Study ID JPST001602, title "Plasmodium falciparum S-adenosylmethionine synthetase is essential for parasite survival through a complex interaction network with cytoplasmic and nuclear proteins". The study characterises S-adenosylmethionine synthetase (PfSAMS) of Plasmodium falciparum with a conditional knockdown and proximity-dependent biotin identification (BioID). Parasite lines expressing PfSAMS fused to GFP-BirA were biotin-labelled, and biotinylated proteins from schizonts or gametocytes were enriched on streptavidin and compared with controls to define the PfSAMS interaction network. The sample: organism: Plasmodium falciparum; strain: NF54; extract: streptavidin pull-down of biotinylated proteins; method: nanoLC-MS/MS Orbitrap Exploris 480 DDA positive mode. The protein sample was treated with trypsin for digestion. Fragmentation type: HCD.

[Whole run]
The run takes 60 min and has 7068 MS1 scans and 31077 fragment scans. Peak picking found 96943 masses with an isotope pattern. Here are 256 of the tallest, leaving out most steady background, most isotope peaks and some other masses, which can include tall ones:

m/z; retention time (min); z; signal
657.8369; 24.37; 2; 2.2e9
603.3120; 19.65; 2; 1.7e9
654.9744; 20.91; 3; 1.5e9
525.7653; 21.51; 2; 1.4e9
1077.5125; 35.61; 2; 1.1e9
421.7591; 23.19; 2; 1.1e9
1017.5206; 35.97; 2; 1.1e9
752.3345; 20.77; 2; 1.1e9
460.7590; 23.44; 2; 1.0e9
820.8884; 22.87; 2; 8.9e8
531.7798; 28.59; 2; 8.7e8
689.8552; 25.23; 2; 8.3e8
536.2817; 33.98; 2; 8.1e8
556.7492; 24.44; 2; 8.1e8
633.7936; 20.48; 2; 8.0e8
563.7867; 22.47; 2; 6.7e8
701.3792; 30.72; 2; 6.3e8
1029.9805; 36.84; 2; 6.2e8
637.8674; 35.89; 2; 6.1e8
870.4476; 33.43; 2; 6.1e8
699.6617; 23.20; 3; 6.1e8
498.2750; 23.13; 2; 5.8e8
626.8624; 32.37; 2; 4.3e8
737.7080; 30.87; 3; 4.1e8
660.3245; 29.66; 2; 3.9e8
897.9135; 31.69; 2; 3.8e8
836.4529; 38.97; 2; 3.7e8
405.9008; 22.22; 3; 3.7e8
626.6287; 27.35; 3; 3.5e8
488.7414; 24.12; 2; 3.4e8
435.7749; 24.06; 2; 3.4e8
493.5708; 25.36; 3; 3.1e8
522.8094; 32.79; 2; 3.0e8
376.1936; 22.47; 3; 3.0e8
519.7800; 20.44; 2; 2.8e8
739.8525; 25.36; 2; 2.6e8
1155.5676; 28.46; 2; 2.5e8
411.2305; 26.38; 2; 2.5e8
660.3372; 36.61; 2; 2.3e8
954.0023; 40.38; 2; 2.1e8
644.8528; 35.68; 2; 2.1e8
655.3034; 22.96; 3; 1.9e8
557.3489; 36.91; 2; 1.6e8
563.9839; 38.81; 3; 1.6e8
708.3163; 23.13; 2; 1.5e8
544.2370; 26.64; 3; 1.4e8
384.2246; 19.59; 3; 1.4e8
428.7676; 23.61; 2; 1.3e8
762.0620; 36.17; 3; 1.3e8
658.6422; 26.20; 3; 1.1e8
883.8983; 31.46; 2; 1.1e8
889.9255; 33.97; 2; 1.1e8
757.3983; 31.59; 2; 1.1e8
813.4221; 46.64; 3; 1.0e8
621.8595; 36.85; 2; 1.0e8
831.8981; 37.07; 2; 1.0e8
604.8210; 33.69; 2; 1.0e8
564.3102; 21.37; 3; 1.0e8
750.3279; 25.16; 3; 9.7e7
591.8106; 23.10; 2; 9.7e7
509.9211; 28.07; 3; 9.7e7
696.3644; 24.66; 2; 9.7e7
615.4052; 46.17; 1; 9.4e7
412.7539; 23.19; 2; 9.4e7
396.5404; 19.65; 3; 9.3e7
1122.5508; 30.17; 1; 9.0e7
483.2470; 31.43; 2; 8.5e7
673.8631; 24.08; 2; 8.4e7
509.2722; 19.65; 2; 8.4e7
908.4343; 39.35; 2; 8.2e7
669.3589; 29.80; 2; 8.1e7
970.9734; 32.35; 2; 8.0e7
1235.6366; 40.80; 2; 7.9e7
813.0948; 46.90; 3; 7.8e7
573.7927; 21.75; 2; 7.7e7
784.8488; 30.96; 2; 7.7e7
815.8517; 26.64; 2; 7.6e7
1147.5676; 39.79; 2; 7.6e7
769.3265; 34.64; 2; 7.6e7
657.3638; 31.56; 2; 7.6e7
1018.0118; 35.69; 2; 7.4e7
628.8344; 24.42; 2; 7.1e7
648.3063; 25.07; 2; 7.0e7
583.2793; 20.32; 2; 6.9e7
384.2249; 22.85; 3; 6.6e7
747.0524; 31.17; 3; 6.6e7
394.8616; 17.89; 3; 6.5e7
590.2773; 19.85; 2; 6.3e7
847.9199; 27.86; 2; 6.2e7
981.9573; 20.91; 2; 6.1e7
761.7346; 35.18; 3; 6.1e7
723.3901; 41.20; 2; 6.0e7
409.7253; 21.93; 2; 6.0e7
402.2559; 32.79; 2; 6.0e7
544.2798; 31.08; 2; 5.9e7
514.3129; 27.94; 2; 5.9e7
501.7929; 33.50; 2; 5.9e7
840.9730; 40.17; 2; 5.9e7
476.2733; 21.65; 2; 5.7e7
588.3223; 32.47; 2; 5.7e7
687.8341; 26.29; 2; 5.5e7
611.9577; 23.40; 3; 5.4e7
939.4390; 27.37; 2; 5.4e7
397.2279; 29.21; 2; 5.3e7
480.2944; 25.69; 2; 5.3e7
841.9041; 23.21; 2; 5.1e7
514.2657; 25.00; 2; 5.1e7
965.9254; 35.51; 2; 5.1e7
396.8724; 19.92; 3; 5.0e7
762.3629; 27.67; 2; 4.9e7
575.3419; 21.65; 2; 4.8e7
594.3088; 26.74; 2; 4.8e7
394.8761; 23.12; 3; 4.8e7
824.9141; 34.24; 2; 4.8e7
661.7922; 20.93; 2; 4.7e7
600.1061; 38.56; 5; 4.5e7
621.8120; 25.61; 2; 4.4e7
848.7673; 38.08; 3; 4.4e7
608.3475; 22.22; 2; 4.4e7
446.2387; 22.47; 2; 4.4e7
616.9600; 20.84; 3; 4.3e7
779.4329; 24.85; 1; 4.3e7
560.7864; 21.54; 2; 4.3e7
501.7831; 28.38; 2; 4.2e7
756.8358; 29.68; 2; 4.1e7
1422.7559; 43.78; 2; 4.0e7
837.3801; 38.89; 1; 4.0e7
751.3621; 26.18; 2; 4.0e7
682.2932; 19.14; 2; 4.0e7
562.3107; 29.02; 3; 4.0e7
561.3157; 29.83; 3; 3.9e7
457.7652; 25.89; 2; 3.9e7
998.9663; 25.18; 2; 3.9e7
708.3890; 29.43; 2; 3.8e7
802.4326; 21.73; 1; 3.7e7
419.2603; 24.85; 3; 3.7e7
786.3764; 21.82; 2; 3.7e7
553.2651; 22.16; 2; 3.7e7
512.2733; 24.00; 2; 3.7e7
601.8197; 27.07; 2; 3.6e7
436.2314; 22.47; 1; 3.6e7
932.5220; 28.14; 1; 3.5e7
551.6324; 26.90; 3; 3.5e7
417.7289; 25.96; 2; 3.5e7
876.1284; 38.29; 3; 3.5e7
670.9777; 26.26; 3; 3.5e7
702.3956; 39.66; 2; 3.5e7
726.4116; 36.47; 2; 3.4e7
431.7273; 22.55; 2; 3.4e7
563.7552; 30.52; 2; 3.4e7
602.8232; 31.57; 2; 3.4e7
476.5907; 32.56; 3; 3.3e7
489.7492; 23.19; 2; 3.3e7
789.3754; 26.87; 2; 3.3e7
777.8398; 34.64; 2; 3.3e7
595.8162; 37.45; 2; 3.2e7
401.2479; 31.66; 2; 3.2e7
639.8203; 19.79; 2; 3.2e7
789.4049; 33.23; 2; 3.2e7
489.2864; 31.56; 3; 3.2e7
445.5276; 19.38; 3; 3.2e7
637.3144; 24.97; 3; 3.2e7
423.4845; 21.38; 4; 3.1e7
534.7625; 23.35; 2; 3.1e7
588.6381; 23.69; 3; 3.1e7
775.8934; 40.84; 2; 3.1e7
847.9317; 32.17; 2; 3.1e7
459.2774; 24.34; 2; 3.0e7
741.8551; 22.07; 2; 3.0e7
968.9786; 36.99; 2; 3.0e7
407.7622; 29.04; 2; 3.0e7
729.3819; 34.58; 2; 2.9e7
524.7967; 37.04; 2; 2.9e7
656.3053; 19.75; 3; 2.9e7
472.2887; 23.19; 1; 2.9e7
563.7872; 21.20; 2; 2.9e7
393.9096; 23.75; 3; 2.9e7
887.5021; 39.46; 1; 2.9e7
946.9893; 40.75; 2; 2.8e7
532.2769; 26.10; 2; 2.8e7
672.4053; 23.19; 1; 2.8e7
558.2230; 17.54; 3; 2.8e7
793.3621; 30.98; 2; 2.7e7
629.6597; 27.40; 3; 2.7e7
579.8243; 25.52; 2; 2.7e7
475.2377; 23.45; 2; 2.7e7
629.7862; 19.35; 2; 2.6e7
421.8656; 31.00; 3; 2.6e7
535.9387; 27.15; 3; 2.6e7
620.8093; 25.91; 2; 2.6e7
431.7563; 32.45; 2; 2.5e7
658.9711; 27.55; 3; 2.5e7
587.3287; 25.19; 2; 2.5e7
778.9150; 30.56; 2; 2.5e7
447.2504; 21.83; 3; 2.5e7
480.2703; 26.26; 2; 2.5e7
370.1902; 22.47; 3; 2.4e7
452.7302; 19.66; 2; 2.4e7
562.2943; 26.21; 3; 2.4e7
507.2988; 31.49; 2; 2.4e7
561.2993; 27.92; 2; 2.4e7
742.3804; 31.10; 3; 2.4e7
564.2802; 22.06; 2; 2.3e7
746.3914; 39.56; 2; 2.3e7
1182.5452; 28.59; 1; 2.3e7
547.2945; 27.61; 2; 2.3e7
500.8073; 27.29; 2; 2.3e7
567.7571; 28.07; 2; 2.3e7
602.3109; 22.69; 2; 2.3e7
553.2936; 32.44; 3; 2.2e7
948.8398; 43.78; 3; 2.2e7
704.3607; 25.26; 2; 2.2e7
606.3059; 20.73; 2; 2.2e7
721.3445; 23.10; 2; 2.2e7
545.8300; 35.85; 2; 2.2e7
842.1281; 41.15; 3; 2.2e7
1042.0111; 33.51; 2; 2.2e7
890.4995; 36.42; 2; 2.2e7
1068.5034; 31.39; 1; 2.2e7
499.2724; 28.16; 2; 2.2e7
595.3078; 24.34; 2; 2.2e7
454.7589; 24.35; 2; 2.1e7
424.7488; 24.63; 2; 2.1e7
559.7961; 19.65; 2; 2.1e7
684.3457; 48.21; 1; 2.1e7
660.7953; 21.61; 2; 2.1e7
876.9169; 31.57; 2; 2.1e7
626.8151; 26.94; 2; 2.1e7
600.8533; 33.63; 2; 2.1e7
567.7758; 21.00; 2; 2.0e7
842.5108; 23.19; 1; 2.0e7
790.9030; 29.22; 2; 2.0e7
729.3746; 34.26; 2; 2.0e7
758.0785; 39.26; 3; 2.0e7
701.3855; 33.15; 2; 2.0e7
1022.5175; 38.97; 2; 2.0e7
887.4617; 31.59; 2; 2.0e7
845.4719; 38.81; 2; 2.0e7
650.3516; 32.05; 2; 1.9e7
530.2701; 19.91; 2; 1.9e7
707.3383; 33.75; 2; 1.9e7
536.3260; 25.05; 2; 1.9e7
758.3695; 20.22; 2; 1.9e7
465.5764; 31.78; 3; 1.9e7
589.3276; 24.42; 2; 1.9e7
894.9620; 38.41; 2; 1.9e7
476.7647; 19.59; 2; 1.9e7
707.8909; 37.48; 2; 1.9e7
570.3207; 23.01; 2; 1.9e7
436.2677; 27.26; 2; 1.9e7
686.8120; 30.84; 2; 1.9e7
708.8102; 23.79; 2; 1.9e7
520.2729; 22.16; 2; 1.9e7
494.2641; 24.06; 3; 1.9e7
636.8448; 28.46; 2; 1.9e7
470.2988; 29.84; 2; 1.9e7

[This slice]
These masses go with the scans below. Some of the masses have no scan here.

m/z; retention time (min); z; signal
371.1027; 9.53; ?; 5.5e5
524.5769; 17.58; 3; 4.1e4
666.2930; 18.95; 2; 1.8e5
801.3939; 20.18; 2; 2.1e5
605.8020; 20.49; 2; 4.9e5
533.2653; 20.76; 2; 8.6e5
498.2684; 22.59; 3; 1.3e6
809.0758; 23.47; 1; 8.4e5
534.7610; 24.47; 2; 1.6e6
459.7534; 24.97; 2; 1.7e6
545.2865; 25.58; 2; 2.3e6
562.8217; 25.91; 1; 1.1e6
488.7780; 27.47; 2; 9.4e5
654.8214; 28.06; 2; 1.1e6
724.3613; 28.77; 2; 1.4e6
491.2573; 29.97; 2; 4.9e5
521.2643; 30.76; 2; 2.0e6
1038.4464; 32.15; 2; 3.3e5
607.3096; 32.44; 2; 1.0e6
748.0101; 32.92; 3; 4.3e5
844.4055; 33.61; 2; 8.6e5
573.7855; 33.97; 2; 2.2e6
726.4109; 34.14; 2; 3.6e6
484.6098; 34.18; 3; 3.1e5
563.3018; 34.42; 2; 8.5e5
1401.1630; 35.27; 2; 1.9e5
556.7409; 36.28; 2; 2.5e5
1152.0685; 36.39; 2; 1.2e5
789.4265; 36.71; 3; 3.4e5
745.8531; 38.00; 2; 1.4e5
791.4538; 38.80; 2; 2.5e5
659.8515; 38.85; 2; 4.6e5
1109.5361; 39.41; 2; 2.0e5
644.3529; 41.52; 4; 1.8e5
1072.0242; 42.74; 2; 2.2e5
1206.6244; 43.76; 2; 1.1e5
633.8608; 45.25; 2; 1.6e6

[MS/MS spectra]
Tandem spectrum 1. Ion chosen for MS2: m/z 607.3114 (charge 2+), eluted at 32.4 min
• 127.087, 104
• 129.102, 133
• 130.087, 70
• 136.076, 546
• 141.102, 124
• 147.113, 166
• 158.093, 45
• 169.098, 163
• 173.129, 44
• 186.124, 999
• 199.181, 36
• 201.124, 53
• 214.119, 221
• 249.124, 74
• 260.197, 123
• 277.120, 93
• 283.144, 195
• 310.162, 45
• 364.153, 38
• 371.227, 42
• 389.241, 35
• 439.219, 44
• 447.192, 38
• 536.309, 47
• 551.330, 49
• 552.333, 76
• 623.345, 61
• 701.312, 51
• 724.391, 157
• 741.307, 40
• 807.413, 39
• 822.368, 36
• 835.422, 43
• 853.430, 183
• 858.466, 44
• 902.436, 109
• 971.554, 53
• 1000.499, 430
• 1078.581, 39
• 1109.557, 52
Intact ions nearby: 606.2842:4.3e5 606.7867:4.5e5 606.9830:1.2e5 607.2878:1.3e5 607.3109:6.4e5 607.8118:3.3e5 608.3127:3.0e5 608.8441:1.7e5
Sequence: NVFETSFELK (prob. 99%)
Labelled peaks:
mz,ion
129.102,y1-H2O
130.087,y1-NH3
147.113,y1
186.124,a2
214.119,b2
249.124,internal FE-CO
260.197,y2
277.120,internal FE
364.153,internal SFE
371.227,y3-H2O
389.241,y3
536.309,y4
623.345,y5
724.391,y6
835.422,y7-H2O
853.430,y7
1000.499,y8

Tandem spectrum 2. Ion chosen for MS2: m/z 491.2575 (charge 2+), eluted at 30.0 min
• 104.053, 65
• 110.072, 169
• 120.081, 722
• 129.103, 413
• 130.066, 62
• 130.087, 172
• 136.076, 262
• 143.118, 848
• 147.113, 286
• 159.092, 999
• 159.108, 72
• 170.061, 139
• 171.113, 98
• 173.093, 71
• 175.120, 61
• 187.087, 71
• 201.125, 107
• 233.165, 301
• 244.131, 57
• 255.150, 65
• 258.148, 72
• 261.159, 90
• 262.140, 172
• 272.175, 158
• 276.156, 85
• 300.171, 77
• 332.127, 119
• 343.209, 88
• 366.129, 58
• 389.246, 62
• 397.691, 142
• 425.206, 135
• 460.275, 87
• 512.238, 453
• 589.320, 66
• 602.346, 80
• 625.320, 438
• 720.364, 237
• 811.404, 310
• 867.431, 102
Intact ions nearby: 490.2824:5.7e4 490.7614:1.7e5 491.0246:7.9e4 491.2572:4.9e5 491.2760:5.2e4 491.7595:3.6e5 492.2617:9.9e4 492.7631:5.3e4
Sequence: GLWLSYDK (prob. 99%)
Labelled peaks:
mz,ion
129.103,y1-H2O
130.087,y1-NH3
136.076,Imm-Y
143.118,a2
147.113,y1
159.092,Imm-W
171.113,b2
201.125,internal LS
244.131,y2-H2O
262.140,y2
272.175,internal LW-CO
300.171,internal LW
366.129,internal SYD
397.691,y6-NH3++
425.206,y3
512.238,y4
625.320,y5
720.364,b6
811.404,y6

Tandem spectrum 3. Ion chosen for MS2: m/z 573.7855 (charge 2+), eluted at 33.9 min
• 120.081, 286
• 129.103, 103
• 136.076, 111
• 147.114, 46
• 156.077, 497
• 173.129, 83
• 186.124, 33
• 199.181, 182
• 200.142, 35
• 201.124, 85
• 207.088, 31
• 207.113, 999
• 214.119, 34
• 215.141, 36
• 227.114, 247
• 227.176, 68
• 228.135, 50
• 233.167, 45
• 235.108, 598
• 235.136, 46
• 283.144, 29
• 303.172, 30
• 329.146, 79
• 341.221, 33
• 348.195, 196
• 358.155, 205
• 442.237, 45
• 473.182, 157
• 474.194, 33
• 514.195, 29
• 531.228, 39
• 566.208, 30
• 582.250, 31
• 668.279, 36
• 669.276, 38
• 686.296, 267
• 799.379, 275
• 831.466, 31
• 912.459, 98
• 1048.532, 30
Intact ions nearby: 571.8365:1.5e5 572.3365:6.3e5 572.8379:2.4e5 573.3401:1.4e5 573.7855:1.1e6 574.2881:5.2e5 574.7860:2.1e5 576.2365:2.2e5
Sequence: SFILNVDMAH (prob. 99%)
Labelled peaks:
mz,ion
120.081,Imm-F
156.077,y1
186.124,internal NV-CO
199.181,internal IL-CO
200.142,internal LN-CO
207.113,a2
214.119,internal NV
227.114,y2
227.176,internal IL
228.135,internal LN
235.108,b2
329.146,internal NVD
341.221,internal ILN
348.195,b3
358.155,y3
473.182,y4
668.279,y6-H2O
686.296,y6
799.379,y7
912.459,y8

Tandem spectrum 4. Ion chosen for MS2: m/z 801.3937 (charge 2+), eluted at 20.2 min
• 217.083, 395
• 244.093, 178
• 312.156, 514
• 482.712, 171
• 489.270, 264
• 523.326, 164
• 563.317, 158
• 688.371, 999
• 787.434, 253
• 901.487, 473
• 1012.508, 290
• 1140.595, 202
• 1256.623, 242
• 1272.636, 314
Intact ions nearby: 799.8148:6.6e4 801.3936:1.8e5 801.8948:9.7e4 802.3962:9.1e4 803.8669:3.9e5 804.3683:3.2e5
Sequence: DTIDQQNVAQDNLK (prob. 90%)
Labelled peaks:
mz,ion
217.083,b2
244.093,internal DQ
312.156,b3-H2O
489.270,y4
688.371,y6
787.434,y7
901.487,y8
1012.508,y9-NH3
1140.595,y10-NH3
1272.636,y11

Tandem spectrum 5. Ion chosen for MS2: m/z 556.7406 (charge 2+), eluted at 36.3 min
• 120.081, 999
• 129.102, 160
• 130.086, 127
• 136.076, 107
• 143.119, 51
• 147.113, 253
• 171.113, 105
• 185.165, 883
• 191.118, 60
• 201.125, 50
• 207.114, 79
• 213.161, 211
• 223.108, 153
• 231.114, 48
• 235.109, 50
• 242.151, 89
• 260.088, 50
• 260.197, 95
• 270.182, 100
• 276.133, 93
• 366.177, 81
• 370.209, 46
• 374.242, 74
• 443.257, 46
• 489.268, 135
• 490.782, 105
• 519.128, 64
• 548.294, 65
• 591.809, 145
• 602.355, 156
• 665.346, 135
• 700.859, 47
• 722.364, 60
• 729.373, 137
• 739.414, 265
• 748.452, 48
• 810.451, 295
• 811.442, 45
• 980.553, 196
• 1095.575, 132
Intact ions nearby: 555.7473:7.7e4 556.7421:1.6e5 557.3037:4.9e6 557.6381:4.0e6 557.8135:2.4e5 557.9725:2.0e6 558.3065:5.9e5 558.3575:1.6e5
Sequence: not identified

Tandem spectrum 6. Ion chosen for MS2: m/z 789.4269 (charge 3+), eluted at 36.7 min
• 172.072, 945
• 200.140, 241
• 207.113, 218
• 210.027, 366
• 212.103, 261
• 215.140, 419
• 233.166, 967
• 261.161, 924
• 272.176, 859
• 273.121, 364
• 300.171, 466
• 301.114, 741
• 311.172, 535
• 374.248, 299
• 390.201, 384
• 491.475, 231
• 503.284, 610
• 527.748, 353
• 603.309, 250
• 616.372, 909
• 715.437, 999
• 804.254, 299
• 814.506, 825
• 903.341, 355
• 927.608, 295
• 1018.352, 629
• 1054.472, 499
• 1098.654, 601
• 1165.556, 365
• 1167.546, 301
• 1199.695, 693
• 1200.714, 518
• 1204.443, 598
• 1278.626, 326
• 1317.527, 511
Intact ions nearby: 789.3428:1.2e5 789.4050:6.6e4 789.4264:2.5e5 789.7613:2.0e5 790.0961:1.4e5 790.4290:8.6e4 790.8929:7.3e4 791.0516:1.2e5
Sequence: NGEADEKPNVITGNLVVILNEK (prob. 90%)
Labelled peaks:
mz,ion
172.072,b2
212.103,internal PN
215.140,internal IT
273.121,a3
300.171,y5-NH3++
301.114,b3
311.172,internal PNV
390.201,y3
503.284,y4
527.748,b10++
616.372,y5
715.437,y6
814.506,y7
1054.472,b10
1098.654,y10
1167.546,b11
1199.695,y11

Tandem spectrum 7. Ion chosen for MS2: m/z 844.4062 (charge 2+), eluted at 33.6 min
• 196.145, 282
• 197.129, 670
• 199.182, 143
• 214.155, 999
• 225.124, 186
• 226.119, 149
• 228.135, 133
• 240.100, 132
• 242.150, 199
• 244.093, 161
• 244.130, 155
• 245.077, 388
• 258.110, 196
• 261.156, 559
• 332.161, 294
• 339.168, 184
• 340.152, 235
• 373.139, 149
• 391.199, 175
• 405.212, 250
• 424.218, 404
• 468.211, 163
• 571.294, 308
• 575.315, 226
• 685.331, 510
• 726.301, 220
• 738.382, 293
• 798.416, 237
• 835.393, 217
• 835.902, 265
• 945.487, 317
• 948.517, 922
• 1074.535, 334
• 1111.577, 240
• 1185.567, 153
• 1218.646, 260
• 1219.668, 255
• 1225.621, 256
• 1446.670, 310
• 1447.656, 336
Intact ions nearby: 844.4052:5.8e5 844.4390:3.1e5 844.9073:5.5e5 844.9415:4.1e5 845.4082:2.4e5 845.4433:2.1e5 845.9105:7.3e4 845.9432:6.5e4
Sequence: QIDEQEFLNFYNK (prob. 99%)
Labelled peaks:
mz,ion
214.155,a2
225.124,b2-NH3
228.135,internal LN
240.100,internal EQ-H2O
242.150,b2
244.130,y2-NH3
245.077,internal DE
258.110,internal EQ
261.156,y2
339.168,b3-H2O
340.152,b3-NH3
373.139,internal DEQ
391.199,y6-NH3++
424.218,y3
468.211,b4-H2O
571.294,y4
685.331,y5
726.301,b6-NH3
798.416,y6
835.393,parent-H2O++
835.902,parent-H2O++ isotope
945.487,y7
1074.535,y8
1185.567,y9-NH3
1446.670,y11

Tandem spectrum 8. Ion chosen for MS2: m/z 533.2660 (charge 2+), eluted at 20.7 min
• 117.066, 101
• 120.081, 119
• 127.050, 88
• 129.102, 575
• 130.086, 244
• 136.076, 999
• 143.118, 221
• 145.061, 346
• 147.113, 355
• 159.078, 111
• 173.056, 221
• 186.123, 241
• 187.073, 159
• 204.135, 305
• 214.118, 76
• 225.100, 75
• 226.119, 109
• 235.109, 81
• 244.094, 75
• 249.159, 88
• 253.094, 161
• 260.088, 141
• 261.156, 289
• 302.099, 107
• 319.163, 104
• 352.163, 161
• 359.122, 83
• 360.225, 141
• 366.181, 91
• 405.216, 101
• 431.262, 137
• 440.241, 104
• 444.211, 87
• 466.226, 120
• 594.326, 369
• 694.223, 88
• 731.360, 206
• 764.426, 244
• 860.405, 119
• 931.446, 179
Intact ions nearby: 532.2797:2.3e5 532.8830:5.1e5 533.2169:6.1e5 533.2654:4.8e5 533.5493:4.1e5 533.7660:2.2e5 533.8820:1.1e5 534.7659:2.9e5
Sequence: N[Deamidated]GEGIYAVNK (prob. 98%)
Labelled peaks:
mz,ion
129.102,y1-H2O
130.086,y1-NH3
136.076,Imm-Y
145.061,a2
147.113,y1
159.078,internal GE-CO
173.056,b2
186.123,internal VN-CO
187.073,internal GE
214.118,internal VN
235.109,internal YA
244.094,internal GEG
261.156,y2
302.099,b3
359.122,b4
360.225,y3
405.216,internal GIYA
431.262,y4
594.326,y5
764.426,y7

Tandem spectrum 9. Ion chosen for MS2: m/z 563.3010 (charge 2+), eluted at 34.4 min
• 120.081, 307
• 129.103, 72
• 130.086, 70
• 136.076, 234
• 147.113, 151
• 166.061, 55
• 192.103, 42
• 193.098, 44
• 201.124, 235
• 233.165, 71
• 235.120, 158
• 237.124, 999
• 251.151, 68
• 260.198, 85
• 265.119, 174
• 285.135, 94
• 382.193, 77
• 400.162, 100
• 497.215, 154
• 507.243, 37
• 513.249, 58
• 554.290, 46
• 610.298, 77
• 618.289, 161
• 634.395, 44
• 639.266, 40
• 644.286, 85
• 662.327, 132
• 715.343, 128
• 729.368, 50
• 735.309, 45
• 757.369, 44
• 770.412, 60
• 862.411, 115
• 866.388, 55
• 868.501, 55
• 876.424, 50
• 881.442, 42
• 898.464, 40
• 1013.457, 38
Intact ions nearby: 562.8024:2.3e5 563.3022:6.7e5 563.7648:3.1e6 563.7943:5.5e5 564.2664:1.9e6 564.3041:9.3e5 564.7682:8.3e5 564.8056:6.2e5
Sequence: QESFNFLLK (prob. 99%)
Labelled peaks:
mz,ion
120.081,Imm-F
129.103,y1-H2O
130.086,y1-NH3
147.113,y1
260.198,y2
554.290,parent-H2O++
634.395,y5
735.309,b6-H2O
868.501,y7

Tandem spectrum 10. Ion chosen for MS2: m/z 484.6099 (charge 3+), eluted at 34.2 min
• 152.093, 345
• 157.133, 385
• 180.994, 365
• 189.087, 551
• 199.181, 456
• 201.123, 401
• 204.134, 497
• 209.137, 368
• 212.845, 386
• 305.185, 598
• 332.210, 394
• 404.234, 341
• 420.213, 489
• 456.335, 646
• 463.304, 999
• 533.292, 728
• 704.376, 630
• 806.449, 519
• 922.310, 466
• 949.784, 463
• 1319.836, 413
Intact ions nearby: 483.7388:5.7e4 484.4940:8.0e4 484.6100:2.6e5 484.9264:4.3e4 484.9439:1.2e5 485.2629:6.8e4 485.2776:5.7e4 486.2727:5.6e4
Sequence: HVLIVEDIIDTGK (prob. 99%)
Labelled peaks:
mz,ion
204.134,y2
209.137,a2
305.185,y3
332.210,b3-H2O
420.213,y4
463.304,b4
533.292,y5
806.449,b7

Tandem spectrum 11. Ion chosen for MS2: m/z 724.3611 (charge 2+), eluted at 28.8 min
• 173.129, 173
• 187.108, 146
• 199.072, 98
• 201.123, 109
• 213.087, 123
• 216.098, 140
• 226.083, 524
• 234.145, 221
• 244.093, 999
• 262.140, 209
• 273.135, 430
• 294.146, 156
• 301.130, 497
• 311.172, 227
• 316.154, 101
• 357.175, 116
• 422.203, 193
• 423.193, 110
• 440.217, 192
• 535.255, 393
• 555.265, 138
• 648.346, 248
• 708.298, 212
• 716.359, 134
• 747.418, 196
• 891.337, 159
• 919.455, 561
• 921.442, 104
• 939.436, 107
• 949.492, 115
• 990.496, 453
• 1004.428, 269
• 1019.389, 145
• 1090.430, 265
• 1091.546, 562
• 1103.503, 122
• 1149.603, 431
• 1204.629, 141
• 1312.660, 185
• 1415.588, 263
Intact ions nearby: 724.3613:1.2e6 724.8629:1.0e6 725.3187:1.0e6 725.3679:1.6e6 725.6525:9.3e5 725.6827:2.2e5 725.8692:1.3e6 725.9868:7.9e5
Sequence: ENITAGDVIC[Carbamidomethyl]IDK (prob. 99%)
Labelled peaks:
mz,ion
216.098,a2
226.083,b2-H2O
244.093,b2
262.140,y2
357.175,b3
440.217,b4-H2O
535.255,y4
648.346,y5
747.418,y6
919.455,y8
990.496,y9
1091.546,y10
1204.629,y11

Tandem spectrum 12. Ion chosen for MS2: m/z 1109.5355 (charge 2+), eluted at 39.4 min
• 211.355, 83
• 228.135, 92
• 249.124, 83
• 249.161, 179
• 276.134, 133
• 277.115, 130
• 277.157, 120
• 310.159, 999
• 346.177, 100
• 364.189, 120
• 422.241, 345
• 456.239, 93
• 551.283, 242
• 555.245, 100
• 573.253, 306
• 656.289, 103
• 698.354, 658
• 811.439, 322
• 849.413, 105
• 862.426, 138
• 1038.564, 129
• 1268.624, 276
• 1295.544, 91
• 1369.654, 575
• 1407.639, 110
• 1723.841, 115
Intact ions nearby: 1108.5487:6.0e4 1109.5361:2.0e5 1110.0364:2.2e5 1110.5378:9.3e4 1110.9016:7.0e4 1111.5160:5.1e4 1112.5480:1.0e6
Sequence: IYSMK[Biotin]TDDNIIFEFQK (prob. 90%)
Labelled peaks:
mz,ion
228.135,internal NI
249.161,a2
276.134,internal FQ
277.157,b2
346.177,b3-H2O
364.189,b3
422.241,y3
551.283,y4
555.245,internal SMK[Biotin]-H2O
573.253,internal SMK[Biotin]
698.354,y5
811.439,y6
849.413,b5
862.426,y12++
1038.564,y8
1268.624,y10
1369.654,y11
1407.639,b10
1723.841,y12

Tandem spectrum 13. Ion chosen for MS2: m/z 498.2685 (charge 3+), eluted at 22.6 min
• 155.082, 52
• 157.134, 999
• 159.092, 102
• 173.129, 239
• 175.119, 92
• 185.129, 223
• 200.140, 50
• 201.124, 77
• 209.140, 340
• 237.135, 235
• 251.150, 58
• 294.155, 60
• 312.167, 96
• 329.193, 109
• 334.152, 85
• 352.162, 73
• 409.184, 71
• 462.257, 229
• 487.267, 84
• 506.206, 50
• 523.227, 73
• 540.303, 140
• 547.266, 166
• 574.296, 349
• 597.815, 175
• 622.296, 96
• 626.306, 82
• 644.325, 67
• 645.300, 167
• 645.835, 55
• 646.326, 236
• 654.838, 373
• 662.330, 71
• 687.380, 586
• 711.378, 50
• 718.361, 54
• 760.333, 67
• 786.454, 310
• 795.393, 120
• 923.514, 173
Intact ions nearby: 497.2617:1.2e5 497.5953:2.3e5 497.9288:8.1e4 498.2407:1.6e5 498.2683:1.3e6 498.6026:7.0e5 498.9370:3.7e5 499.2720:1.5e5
Sequence: ALNN[Deamidated]GVHVISGTPGR (prob. 98%)
Labelled peaks:
mz,ion
155.082,internal PG
157.134,a2
173.129,internal IS-CO
175.119,y1
185.129,b2
201.124,internal IS
209.140,internal VH-CO
237.135,internal VH
294.155,internal GVH
312.167,y3-NH3
329.193,y3
409.184,internal N[Deamidated]GVH
462.257,y9++
487.267,y5
540.303,y11++
574.296,y6
597.815,y12++
645.835,y13-H2O++
646.326,y13-NH3++
654.838,y13++
687.380,y7
711.378,y14++
786.454,y8
923.514,y9

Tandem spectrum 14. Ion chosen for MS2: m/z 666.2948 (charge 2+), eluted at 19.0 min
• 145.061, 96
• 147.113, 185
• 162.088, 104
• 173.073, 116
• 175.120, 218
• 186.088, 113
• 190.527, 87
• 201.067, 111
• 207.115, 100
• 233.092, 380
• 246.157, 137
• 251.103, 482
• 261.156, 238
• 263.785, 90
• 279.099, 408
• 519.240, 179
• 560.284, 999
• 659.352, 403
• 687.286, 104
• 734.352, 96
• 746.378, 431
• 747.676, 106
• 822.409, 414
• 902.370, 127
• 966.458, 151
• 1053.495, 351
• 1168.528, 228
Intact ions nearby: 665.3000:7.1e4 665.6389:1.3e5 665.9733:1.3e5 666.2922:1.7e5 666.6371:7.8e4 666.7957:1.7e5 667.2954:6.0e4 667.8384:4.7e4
Sequence: YDSGYNLEENK (prob. 99%)
Labelled peaks:
mz,ion
145.061,internal SG
147.113,y1
251.103,a2
261.156,y2
279.099,b2
519.240,y4
746.378,y6
966.458,y8
1053.495,y9
1168.528,y10

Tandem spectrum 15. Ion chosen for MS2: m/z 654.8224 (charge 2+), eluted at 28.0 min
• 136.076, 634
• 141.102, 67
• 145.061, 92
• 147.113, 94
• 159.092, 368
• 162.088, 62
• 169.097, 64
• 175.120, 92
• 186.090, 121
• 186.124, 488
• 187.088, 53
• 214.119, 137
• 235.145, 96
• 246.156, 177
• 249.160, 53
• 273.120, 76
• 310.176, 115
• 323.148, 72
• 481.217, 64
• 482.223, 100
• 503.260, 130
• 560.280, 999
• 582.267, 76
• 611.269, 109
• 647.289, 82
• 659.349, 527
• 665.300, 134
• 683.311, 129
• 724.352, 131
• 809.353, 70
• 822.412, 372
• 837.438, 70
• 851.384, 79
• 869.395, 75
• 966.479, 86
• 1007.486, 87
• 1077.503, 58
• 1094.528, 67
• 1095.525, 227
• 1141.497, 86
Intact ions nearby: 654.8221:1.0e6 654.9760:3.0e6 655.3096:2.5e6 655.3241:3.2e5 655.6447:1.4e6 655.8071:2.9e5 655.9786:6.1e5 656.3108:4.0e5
Sequence: NVEEIIEGDYK (prob. 99%)
Labelled peaks:
mz,ion
136.076,Imm-Y
147.113,y1
186.124,a2
214.119,b2
310.176,y2
482.223,y4
611.269,y5
724.352,y6
837.438,y7
966.479,y8
1077.503,y9-H2O
1095.525,y9
Probably co-isolated: NAHSATTWSGQYVGGAEAR, 3+, precursor 654.98. Ions: y1 175.120, y2 246.156, b3 323.148, b5 481.217, y5 503.260, y6 560.280, b6 582.267, y7 659.349, b7 683.311, y8 822.412, b8 869.395, y10 1007.486, y11 1094.528, b11 1141.497

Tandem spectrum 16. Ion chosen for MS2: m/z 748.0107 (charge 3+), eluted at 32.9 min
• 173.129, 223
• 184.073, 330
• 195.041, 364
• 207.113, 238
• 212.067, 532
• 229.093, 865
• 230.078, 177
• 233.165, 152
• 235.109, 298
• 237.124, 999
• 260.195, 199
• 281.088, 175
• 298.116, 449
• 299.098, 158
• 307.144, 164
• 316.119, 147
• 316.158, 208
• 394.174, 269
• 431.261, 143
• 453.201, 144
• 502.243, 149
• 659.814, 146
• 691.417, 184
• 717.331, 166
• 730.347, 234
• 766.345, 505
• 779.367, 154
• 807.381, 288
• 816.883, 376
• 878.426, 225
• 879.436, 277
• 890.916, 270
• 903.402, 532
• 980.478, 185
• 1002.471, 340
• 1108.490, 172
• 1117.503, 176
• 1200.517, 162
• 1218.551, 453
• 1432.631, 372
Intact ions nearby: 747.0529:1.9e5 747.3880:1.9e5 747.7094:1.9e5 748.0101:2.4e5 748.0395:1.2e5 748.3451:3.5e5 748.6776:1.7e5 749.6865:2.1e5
Sequence: NNSFFSIDVTDVHGDSISC[Carbamidomethyl]K (prob. 99%)
Labelled peaks:
mz,ion
207.113,internal SF-CO
212.067,b2-NH3
229.093,b2
235.109,internal SF
298.116,b3-H2O
299.098,b3-NH3
307.144,y2
316.119,b3
394.174,y3
766.345,y7
816.883,y15++
903.402,y8
1002.471,y9
1108.490,b10-NH3
1117.503,y10
1200.517,y11-H2O
1218.551,y11
1432.631,y13

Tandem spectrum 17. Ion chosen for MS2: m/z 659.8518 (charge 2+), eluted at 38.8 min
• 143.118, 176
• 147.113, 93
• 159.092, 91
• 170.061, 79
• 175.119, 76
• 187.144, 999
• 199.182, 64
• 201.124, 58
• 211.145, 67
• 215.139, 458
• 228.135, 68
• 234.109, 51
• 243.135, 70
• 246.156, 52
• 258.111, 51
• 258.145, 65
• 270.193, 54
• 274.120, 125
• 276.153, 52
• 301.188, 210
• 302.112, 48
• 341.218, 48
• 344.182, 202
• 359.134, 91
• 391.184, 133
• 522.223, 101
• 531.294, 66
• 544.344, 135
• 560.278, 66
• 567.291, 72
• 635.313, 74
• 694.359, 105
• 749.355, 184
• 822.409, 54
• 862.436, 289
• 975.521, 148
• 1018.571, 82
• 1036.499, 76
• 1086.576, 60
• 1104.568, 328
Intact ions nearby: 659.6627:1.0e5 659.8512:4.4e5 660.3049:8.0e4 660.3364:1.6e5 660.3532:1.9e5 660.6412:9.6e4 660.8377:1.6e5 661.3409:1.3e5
Sequence: TLEILNLMDEK (prob. 99%)
Labelled peaks:
mz,ion
147.113,y1
187.144,a2
215.139,b2
228.135,internal LN
243.135,internal LE
258.145,y2-H2O
276.153,y2
341.218,internal ILN
344.182,b3
391.184,y3
522.223,y4
635.313,y5
749.355,y6
862.436,y7
975.521,y8
1104.568,y9

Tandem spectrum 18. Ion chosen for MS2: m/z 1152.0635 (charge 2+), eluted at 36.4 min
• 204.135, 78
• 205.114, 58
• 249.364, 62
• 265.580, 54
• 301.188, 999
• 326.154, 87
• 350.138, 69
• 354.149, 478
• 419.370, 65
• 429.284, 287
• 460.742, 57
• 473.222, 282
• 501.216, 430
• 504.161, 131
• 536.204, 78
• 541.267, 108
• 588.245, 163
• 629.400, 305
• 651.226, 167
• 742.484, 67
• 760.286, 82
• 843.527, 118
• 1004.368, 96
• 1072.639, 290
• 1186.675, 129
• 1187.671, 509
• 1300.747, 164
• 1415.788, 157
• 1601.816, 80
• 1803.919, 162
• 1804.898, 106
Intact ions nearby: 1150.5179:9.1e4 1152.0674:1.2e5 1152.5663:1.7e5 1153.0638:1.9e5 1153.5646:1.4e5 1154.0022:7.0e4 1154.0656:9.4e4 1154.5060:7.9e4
Sequence: C[Pyro-carbamidomethyl]PIFSDGEDINGTATISLKPGK (prob. 70%); or something unlisted (prob. 30%)
Labelled peaks:
mz,ion
204.135,y2
301.188,y3
326.154,a3
350.138,internal FSD
354.149,b3
429.284,y4
473.222,a4
501.216,b4
588.245,b5
629.400,y6
742.484,y7
843.527,y8
1004.368,b9
1072.639,y11
1186.675,y12

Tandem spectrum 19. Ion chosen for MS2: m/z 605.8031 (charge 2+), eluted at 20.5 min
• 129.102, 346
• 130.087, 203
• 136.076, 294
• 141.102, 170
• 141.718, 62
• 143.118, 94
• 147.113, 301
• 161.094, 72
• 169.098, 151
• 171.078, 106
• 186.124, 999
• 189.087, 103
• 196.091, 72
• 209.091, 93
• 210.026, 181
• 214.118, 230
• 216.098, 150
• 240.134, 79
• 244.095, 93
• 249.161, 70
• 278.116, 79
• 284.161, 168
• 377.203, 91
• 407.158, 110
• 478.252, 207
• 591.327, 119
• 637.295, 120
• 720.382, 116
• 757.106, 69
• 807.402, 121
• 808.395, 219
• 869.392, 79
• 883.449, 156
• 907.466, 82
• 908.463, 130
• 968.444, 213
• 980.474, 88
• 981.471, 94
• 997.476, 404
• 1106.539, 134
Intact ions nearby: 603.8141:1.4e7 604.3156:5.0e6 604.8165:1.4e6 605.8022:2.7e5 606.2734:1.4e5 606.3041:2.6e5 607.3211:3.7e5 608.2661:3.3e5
Sequence: NVNYEITTEK (prob. 99%)
Labelled peaks:
mz,ion
129.102,y1-H2O
130.087,y1-NH3
136.076,Imm-Y
147.113,y1
186.124,a2
214.118,b2
377.203,y3
407.158,internal NYE
478.252,y4
591.327,y5
720.382,y6
883.449,y7
980.474,y8-NH3
981.471,y8-NH3 isotope
997.476,y8

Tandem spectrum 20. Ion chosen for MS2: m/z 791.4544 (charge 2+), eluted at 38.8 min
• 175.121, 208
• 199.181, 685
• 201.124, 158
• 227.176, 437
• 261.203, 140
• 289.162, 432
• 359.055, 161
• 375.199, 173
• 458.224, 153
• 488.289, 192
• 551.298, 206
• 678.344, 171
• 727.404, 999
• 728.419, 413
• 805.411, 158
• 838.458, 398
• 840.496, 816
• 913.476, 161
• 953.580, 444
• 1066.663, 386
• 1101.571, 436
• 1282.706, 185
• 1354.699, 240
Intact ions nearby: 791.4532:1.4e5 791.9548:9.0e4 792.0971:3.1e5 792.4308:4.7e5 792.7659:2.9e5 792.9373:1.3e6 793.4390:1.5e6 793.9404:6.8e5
Sequence: VGSGSQLILPILDNR (prob. 90%)
Labelled peaks:
mz,ion
175.121,y1
199.181,internal LI-CO
227.176,internal LI
289.162,y2
727.404,y6
840.496,y7
953.580,y8
1066.663,y9

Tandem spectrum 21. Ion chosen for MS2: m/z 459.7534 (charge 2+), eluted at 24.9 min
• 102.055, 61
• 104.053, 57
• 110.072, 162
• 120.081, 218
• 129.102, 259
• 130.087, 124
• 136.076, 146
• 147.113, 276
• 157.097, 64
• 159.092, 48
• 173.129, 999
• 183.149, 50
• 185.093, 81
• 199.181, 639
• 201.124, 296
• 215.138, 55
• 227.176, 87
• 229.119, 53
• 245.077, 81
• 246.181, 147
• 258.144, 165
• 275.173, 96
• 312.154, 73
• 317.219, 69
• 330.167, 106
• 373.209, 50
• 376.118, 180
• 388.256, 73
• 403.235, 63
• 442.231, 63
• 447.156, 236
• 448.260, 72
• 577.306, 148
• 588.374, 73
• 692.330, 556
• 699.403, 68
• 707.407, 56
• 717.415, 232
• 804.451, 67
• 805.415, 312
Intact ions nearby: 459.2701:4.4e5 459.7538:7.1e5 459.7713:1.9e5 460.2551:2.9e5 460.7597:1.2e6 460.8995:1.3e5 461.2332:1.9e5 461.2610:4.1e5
Sequence: LLDEMAVK (prob. 99%)
Labelled peaks:
mz,ion
102.055,Imm-E
104.053,Imm-M
129.102,y1-H2O
130.087,y1-NH3
147.113,y1
199.181,a2
227.176,b2
246.181,y2
317.219,y3
376.118,internal DEM
447.156,internal DEMA
448.260,y4
577.306,y5
692.330,y6
805.415,y7

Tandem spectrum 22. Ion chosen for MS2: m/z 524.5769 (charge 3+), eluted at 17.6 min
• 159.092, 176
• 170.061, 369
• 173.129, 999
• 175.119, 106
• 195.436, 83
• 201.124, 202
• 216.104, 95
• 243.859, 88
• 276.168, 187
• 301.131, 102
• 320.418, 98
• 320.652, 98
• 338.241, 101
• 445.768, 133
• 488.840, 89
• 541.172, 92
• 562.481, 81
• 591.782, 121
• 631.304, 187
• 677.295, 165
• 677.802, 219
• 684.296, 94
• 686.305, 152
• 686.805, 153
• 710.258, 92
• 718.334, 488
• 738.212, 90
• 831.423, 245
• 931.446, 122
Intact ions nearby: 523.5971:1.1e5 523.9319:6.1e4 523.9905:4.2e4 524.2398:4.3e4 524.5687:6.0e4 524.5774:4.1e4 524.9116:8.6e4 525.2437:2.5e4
Sequence: SIEC[Carbamidomethyl]NHLSPEETR (prob. 99%)
Labelled peaks:
mz,ion
173.129,a2
175.119,y1
201.124,b2
276.168,y2
631.304,y5
677.295,y11-H2O++
677.802,y11-H2O++ isotope
686.305,y11++
686.805,y11++ isotope
718.334,y6
831.423,y7

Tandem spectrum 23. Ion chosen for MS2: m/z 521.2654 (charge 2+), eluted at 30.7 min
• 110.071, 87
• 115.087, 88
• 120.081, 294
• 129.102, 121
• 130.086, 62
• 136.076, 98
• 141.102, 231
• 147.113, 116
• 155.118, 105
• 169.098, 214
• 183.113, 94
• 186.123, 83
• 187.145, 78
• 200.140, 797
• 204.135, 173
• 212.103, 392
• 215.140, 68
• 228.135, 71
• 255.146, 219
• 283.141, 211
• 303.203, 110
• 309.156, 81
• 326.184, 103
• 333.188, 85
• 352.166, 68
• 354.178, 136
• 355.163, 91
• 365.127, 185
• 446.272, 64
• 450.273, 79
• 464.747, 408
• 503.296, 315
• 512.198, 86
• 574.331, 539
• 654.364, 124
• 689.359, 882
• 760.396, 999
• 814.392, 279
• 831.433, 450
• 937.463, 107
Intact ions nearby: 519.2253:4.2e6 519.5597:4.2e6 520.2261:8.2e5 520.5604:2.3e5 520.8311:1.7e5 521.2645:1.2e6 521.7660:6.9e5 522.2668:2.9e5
Sequence: NIC[Carbamidomethyl]GFFVGK (prob. 99%)
Labelled peaks:
mz,ion
120.081,Imm-F
129.102,y1-H2O
130.086,y1-NH3
147.113,y1
186.123,y2-H2O
200.140,a2
204.135,y2
228.135,b2
303.203,y3
352.166,internal GFF
365.127,internal C[Carbamidomethyl]GF
450.273,y4
512.198,internal C[Carbamidomethyl]GFF
654.364,y6
814.392,y7

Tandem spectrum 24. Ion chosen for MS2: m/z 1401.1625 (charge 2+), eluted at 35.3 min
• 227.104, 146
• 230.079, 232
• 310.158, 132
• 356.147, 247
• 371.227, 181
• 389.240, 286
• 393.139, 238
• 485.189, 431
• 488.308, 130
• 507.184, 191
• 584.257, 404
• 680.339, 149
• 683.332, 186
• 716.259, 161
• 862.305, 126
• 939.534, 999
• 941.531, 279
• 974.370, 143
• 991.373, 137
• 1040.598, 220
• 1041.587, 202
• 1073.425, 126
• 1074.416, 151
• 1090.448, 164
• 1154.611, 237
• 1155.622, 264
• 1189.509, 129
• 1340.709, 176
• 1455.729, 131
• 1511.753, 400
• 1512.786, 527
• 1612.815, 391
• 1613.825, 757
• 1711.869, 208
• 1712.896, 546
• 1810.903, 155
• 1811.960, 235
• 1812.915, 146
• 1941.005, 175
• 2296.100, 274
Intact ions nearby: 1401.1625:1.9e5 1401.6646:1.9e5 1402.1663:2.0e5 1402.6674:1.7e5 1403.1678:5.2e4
Sequence: NDYNPEEEVVTGNWNTPK[Biotin]VELK (prob. 90%)
Labelled peaks:
mz,ion
227.104,internal PE
230.079,b2
356.147,internal PEE
371.227,y3-H2O
389.240,y3
393.139,b3
485.189,internal PEEE
488.308,y4
507.184,b4
584.257,internal PEEEV
716.259,b6-NH3
862.305,b7
939.534,y6
991.373,b8
1040.598,y7
1073.425,b9-NH3
1090.448,b9
1154.611,y8
1155.622,y8 isotope
1189.509,b10
1340.709,y9
1511.753,y11
1612.815,y12
1613.825,y12 isotope
1711.869,y13

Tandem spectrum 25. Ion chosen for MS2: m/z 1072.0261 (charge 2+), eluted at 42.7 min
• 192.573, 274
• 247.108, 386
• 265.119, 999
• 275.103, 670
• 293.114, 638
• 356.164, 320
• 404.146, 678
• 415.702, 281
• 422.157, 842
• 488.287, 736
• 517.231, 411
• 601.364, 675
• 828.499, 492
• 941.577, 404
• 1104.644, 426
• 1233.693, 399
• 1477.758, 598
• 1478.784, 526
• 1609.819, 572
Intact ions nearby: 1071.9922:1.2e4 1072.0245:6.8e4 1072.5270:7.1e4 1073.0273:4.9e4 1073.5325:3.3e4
Sequence: EYELMDEEYLNIINNIK (prob. 90%)
Labelled peaks:
mz,ion
265.119,a2
275.103,b2-H2O
293.114,b2
404.146,b3-H2O
422.157,b3
488.287,y4
517.231,b4-H2O
601.364,y5
828.499,y7
941.577,y8
1104.644,y9
1233.693,y10
1477.758,y12

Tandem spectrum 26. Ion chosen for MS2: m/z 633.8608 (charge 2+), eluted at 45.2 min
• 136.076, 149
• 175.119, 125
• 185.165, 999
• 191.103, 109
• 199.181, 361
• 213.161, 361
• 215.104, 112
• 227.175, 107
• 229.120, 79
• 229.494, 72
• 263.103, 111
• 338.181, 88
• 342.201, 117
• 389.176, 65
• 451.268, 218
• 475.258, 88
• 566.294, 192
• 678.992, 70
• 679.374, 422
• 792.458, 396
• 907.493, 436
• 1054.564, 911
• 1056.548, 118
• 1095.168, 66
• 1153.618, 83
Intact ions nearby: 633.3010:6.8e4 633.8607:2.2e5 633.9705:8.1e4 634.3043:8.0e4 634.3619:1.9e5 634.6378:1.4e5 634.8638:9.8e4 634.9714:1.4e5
Sequence: LVFDILDLYR (prob. 99%)
Labelled peaks:
mz,ion
136.076,Imm-Y
175.119,y1
185.165,a2
199.181,internal IL-CO
213.161,b2
227.175,internal IL
229.120,internal DI
263.103,internal FD
338.181,y2
342.201,internal DIL
451.268,y3
475.258,b4
566.294,y4
679.374,y5
792.458,y6
907.493,y7
1054.564,y8
1153.618,y9

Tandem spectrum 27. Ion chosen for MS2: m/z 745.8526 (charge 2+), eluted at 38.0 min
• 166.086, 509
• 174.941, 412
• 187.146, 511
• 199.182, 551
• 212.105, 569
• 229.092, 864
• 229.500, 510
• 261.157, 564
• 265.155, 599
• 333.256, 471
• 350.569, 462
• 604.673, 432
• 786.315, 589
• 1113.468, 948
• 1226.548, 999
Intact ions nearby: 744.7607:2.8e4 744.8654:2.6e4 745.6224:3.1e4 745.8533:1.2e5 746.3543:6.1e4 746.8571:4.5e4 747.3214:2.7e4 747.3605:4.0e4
Sequence: NNVDEEHGFALVF (prob. 90%)
Labelled peaks:
mz,ion
166.086,y1
229.092,b2
265.155,y2
1113.468,b10
1226.548,b11

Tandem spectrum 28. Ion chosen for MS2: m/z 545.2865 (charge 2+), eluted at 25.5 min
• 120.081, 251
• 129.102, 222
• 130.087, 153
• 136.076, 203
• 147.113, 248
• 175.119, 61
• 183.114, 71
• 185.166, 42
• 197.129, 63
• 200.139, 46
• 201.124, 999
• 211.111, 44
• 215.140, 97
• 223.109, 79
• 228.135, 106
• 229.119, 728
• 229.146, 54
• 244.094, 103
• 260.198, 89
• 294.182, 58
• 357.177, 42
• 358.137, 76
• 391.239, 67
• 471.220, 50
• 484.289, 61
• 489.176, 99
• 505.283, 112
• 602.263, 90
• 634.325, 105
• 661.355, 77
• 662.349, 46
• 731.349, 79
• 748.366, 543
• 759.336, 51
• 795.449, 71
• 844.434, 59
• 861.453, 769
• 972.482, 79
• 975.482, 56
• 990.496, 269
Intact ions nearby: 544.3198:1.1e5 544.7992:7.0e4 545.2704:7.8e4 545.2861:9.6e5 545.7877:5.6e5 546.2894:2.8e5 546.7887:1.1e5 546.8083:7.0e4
Sequence: VEINENMLK (prob. 99%)
Labelled peaks:
mz,ion
129.102,y1-H2O
130.087,y1-NH3
147.113,y1
200.139,internal IN-CO
201.124,a2
211.111,b2-H2O
228.135,internal IN
229.119,b2
244.094,internal NE
260.198,y2
357.177,internal EIN
358.137,internal NEN
391.239,y3
471.220,internal INEN
489.176,internal NENM
505.283,y4
634.325,y5
748.366,y6
861.453,y7
972.482,y8-H2O
990.496,y8

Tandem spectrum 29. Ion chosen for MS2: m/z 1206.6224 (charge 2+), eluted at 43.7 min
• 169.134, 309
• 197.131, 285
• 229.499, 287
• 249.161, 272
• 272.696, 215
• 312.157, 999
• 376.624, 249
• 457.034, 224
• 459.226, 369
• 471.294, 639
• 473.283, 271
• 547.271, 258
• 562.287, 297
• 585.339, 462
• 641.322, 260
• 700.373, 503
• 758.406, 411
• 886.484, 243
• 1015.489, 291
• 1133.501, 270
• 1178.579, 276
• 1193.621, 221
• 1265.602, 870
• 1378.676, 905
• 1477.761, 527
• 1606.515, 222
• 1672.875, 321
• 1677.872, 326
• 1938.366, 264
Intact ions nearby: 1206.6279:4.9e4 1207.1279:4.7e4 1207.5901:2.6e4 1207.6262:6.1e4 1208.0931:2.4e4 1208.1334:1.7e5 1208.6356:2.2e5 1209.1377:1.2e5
Sequence: YIPVDFSLVISYESVDNPNIK (prob. 99%)
Labelled peaks:
mz,ion
169.134,internal PV-CO
197.131,internal PV
249.161,a2
312.157,internal PVD
459.226,internal PVDF
471.294,y4
473.283,b4
585.339,y5
700.373,y6
1015.489,y9
1178.579,y10
1265.602,y11
1378.676,y12
1477.761,y13
1677.872,y15

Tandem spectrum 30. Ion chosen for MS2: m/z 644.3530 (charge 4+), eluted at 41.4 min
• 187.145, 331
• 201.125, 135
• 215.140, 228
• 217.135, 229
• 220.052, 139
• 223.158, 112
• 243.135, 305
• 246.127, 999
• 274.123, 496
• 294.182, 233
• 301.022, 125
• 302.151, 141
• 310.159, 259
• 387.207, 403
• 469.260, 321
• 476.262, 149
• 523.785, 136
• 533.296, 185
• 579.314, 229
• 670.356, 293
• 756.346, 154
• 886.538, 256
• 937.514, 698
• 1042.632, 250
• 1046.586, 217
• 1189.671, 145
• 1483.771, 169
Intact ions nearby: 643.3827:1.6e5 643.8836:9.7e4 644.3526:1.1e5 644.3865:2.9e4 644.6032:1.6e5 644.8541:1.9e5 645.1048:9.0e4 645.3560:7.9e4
Sequence: unknown

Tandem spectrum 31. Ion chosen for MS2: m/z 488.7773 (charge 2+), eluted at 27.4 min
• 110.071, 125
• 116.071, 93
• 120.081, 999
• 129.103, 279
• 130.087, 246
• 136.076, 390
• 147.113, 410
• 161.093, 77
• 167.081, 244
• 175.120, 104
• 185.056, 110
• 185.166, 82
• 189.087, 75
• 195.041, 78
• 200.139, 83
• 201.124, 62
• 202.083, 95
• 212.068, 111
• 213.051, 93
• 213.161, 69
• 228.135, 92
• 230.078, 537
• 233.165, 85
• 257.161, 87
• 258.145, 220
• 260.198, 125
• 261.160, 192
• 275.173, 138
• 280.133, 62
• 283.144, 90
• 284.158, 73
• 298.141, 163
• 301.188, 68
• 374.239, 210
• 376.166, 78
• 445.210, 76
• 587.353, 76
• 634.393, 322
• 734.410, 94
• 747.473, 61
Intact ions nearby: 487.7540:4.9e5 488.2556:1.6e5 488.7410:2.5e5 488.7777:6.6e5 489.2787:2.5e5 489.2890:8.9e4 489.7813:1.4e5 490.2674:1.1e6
Sequence: DNIFIVQK (prob. 90%)
Labelled peaks:
mz,ion
120.081,Imm-F
129.103,y1-H2O
130.087,y1-NH3
147.113,y1
185.166,internal IV-CO
200.139,internal NI-CO
202.083,a2
212.068,b2-H2O
213.051,b2-NH3
213.161,internal IV
228.135,internal NI
230.078,b2
233.165,internal IF-CO
257.161,y2-H2O
258.145,y2-NH3
261.160,internal IF
275.173,y2
374.239,y3
634.393,y5
747.473,y6

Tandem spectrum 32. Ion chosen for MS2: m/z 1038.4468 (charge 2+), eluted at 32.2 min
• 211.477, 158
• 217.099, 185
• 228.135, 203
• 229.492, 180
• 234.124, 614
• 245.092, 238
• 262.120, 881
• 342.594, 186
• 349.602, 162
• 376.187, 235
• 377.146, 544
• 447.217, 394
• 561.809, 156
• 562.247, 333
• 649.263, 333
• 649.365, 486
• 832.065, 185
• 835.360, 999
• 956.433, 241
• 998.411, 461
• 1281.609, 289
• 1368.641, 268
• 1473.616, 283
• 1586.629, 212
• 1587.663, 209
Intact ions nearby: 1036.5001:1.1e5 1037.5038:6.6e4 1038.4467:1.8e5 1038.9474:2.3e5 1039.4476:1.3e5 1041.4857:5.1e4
Sequence: NFDLNSC[Carbamidomethyl]NLYWSDADNK (prob. 99%)
Labelled peaks:
mz,ion
228.135,internal LN
234.124,a2
245.092,b2-NH3
262.120,b2
376.187,y3
377.146,b3
447.217,y4
562.247,y5
835.360,y7
998.411,y8
1586.629,y13

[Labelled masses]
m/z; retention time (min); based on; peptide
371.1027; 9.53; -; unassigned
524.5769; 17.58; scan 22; SIEC[Carbamidomethyl]NHLSPEETR
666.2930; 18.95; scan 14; YDSGYNLEENK
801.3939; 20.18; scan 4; DTIDQQNVAQDNLK
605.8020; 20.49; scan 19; NVNYEITTEK
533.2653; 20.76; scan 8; N[Deamidated]GEGIYAVNK
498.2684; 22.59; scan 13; ALNN[Deamidated]GVHVISGTPGR
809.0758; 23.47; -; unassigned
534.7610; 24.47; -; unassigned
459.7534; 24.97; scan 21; LLDEMAVK
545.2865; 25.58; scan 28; VEINENMLK
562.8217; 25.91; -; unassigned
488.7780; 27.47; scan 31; DNIFIVQK
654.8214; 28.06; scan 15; NVEEIIEGDYK
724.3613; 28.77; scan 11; ENITAGDVIC[Carbamidomethyl]IDK
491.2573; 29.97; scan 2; GLWLSYDK
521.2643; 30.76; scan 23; NIC[Carbamidomethyl]GFFVGK
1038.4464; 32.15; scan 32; NFDLNSC[Carbamidomethyl]NLYWSDADNK
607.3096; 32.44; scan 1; NVFETSFELK
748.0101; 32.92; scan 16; NNSFFSIDVTDVHGDSISC[Carbamidomethyl]K
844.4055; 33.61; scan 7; QIDEQEFLNFYNK
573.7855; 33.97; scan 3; SFILNVDMAH
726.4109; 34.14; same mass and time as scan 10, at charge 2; HVLIVEDIIDTGK
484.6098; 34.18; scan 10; HVLIVEDIIDTGK
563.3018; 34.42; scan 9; QESFNFLLK
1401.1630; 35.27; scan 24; NDYNPEEEVVTGNWNTPK[Biotin]VELK
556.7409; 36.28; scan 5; unassigned
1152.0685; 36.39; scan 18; C[Pyro-carbamidomethyl]PIFSDGEDINGTATISLKPGK (uncertain)
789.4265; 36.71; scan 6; NGEADEKPNVITGNLVVILNEK
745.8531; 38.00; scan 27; NNVDEEHGFALVF
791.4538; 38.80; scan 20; VGSGSQLILPILDNR
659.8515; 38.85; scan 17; TLEILNLMDEK
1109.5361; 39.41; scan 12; IYSMK[Biotin]TDDNIIFEFQK
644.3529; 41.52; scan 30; unassigned
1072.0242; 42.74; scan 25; EYELMDEEYLNIINNIK
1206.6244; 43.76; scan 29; YIPVDFSLVISYESVDNPNIK
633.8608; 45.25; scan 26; LVFDILDLYR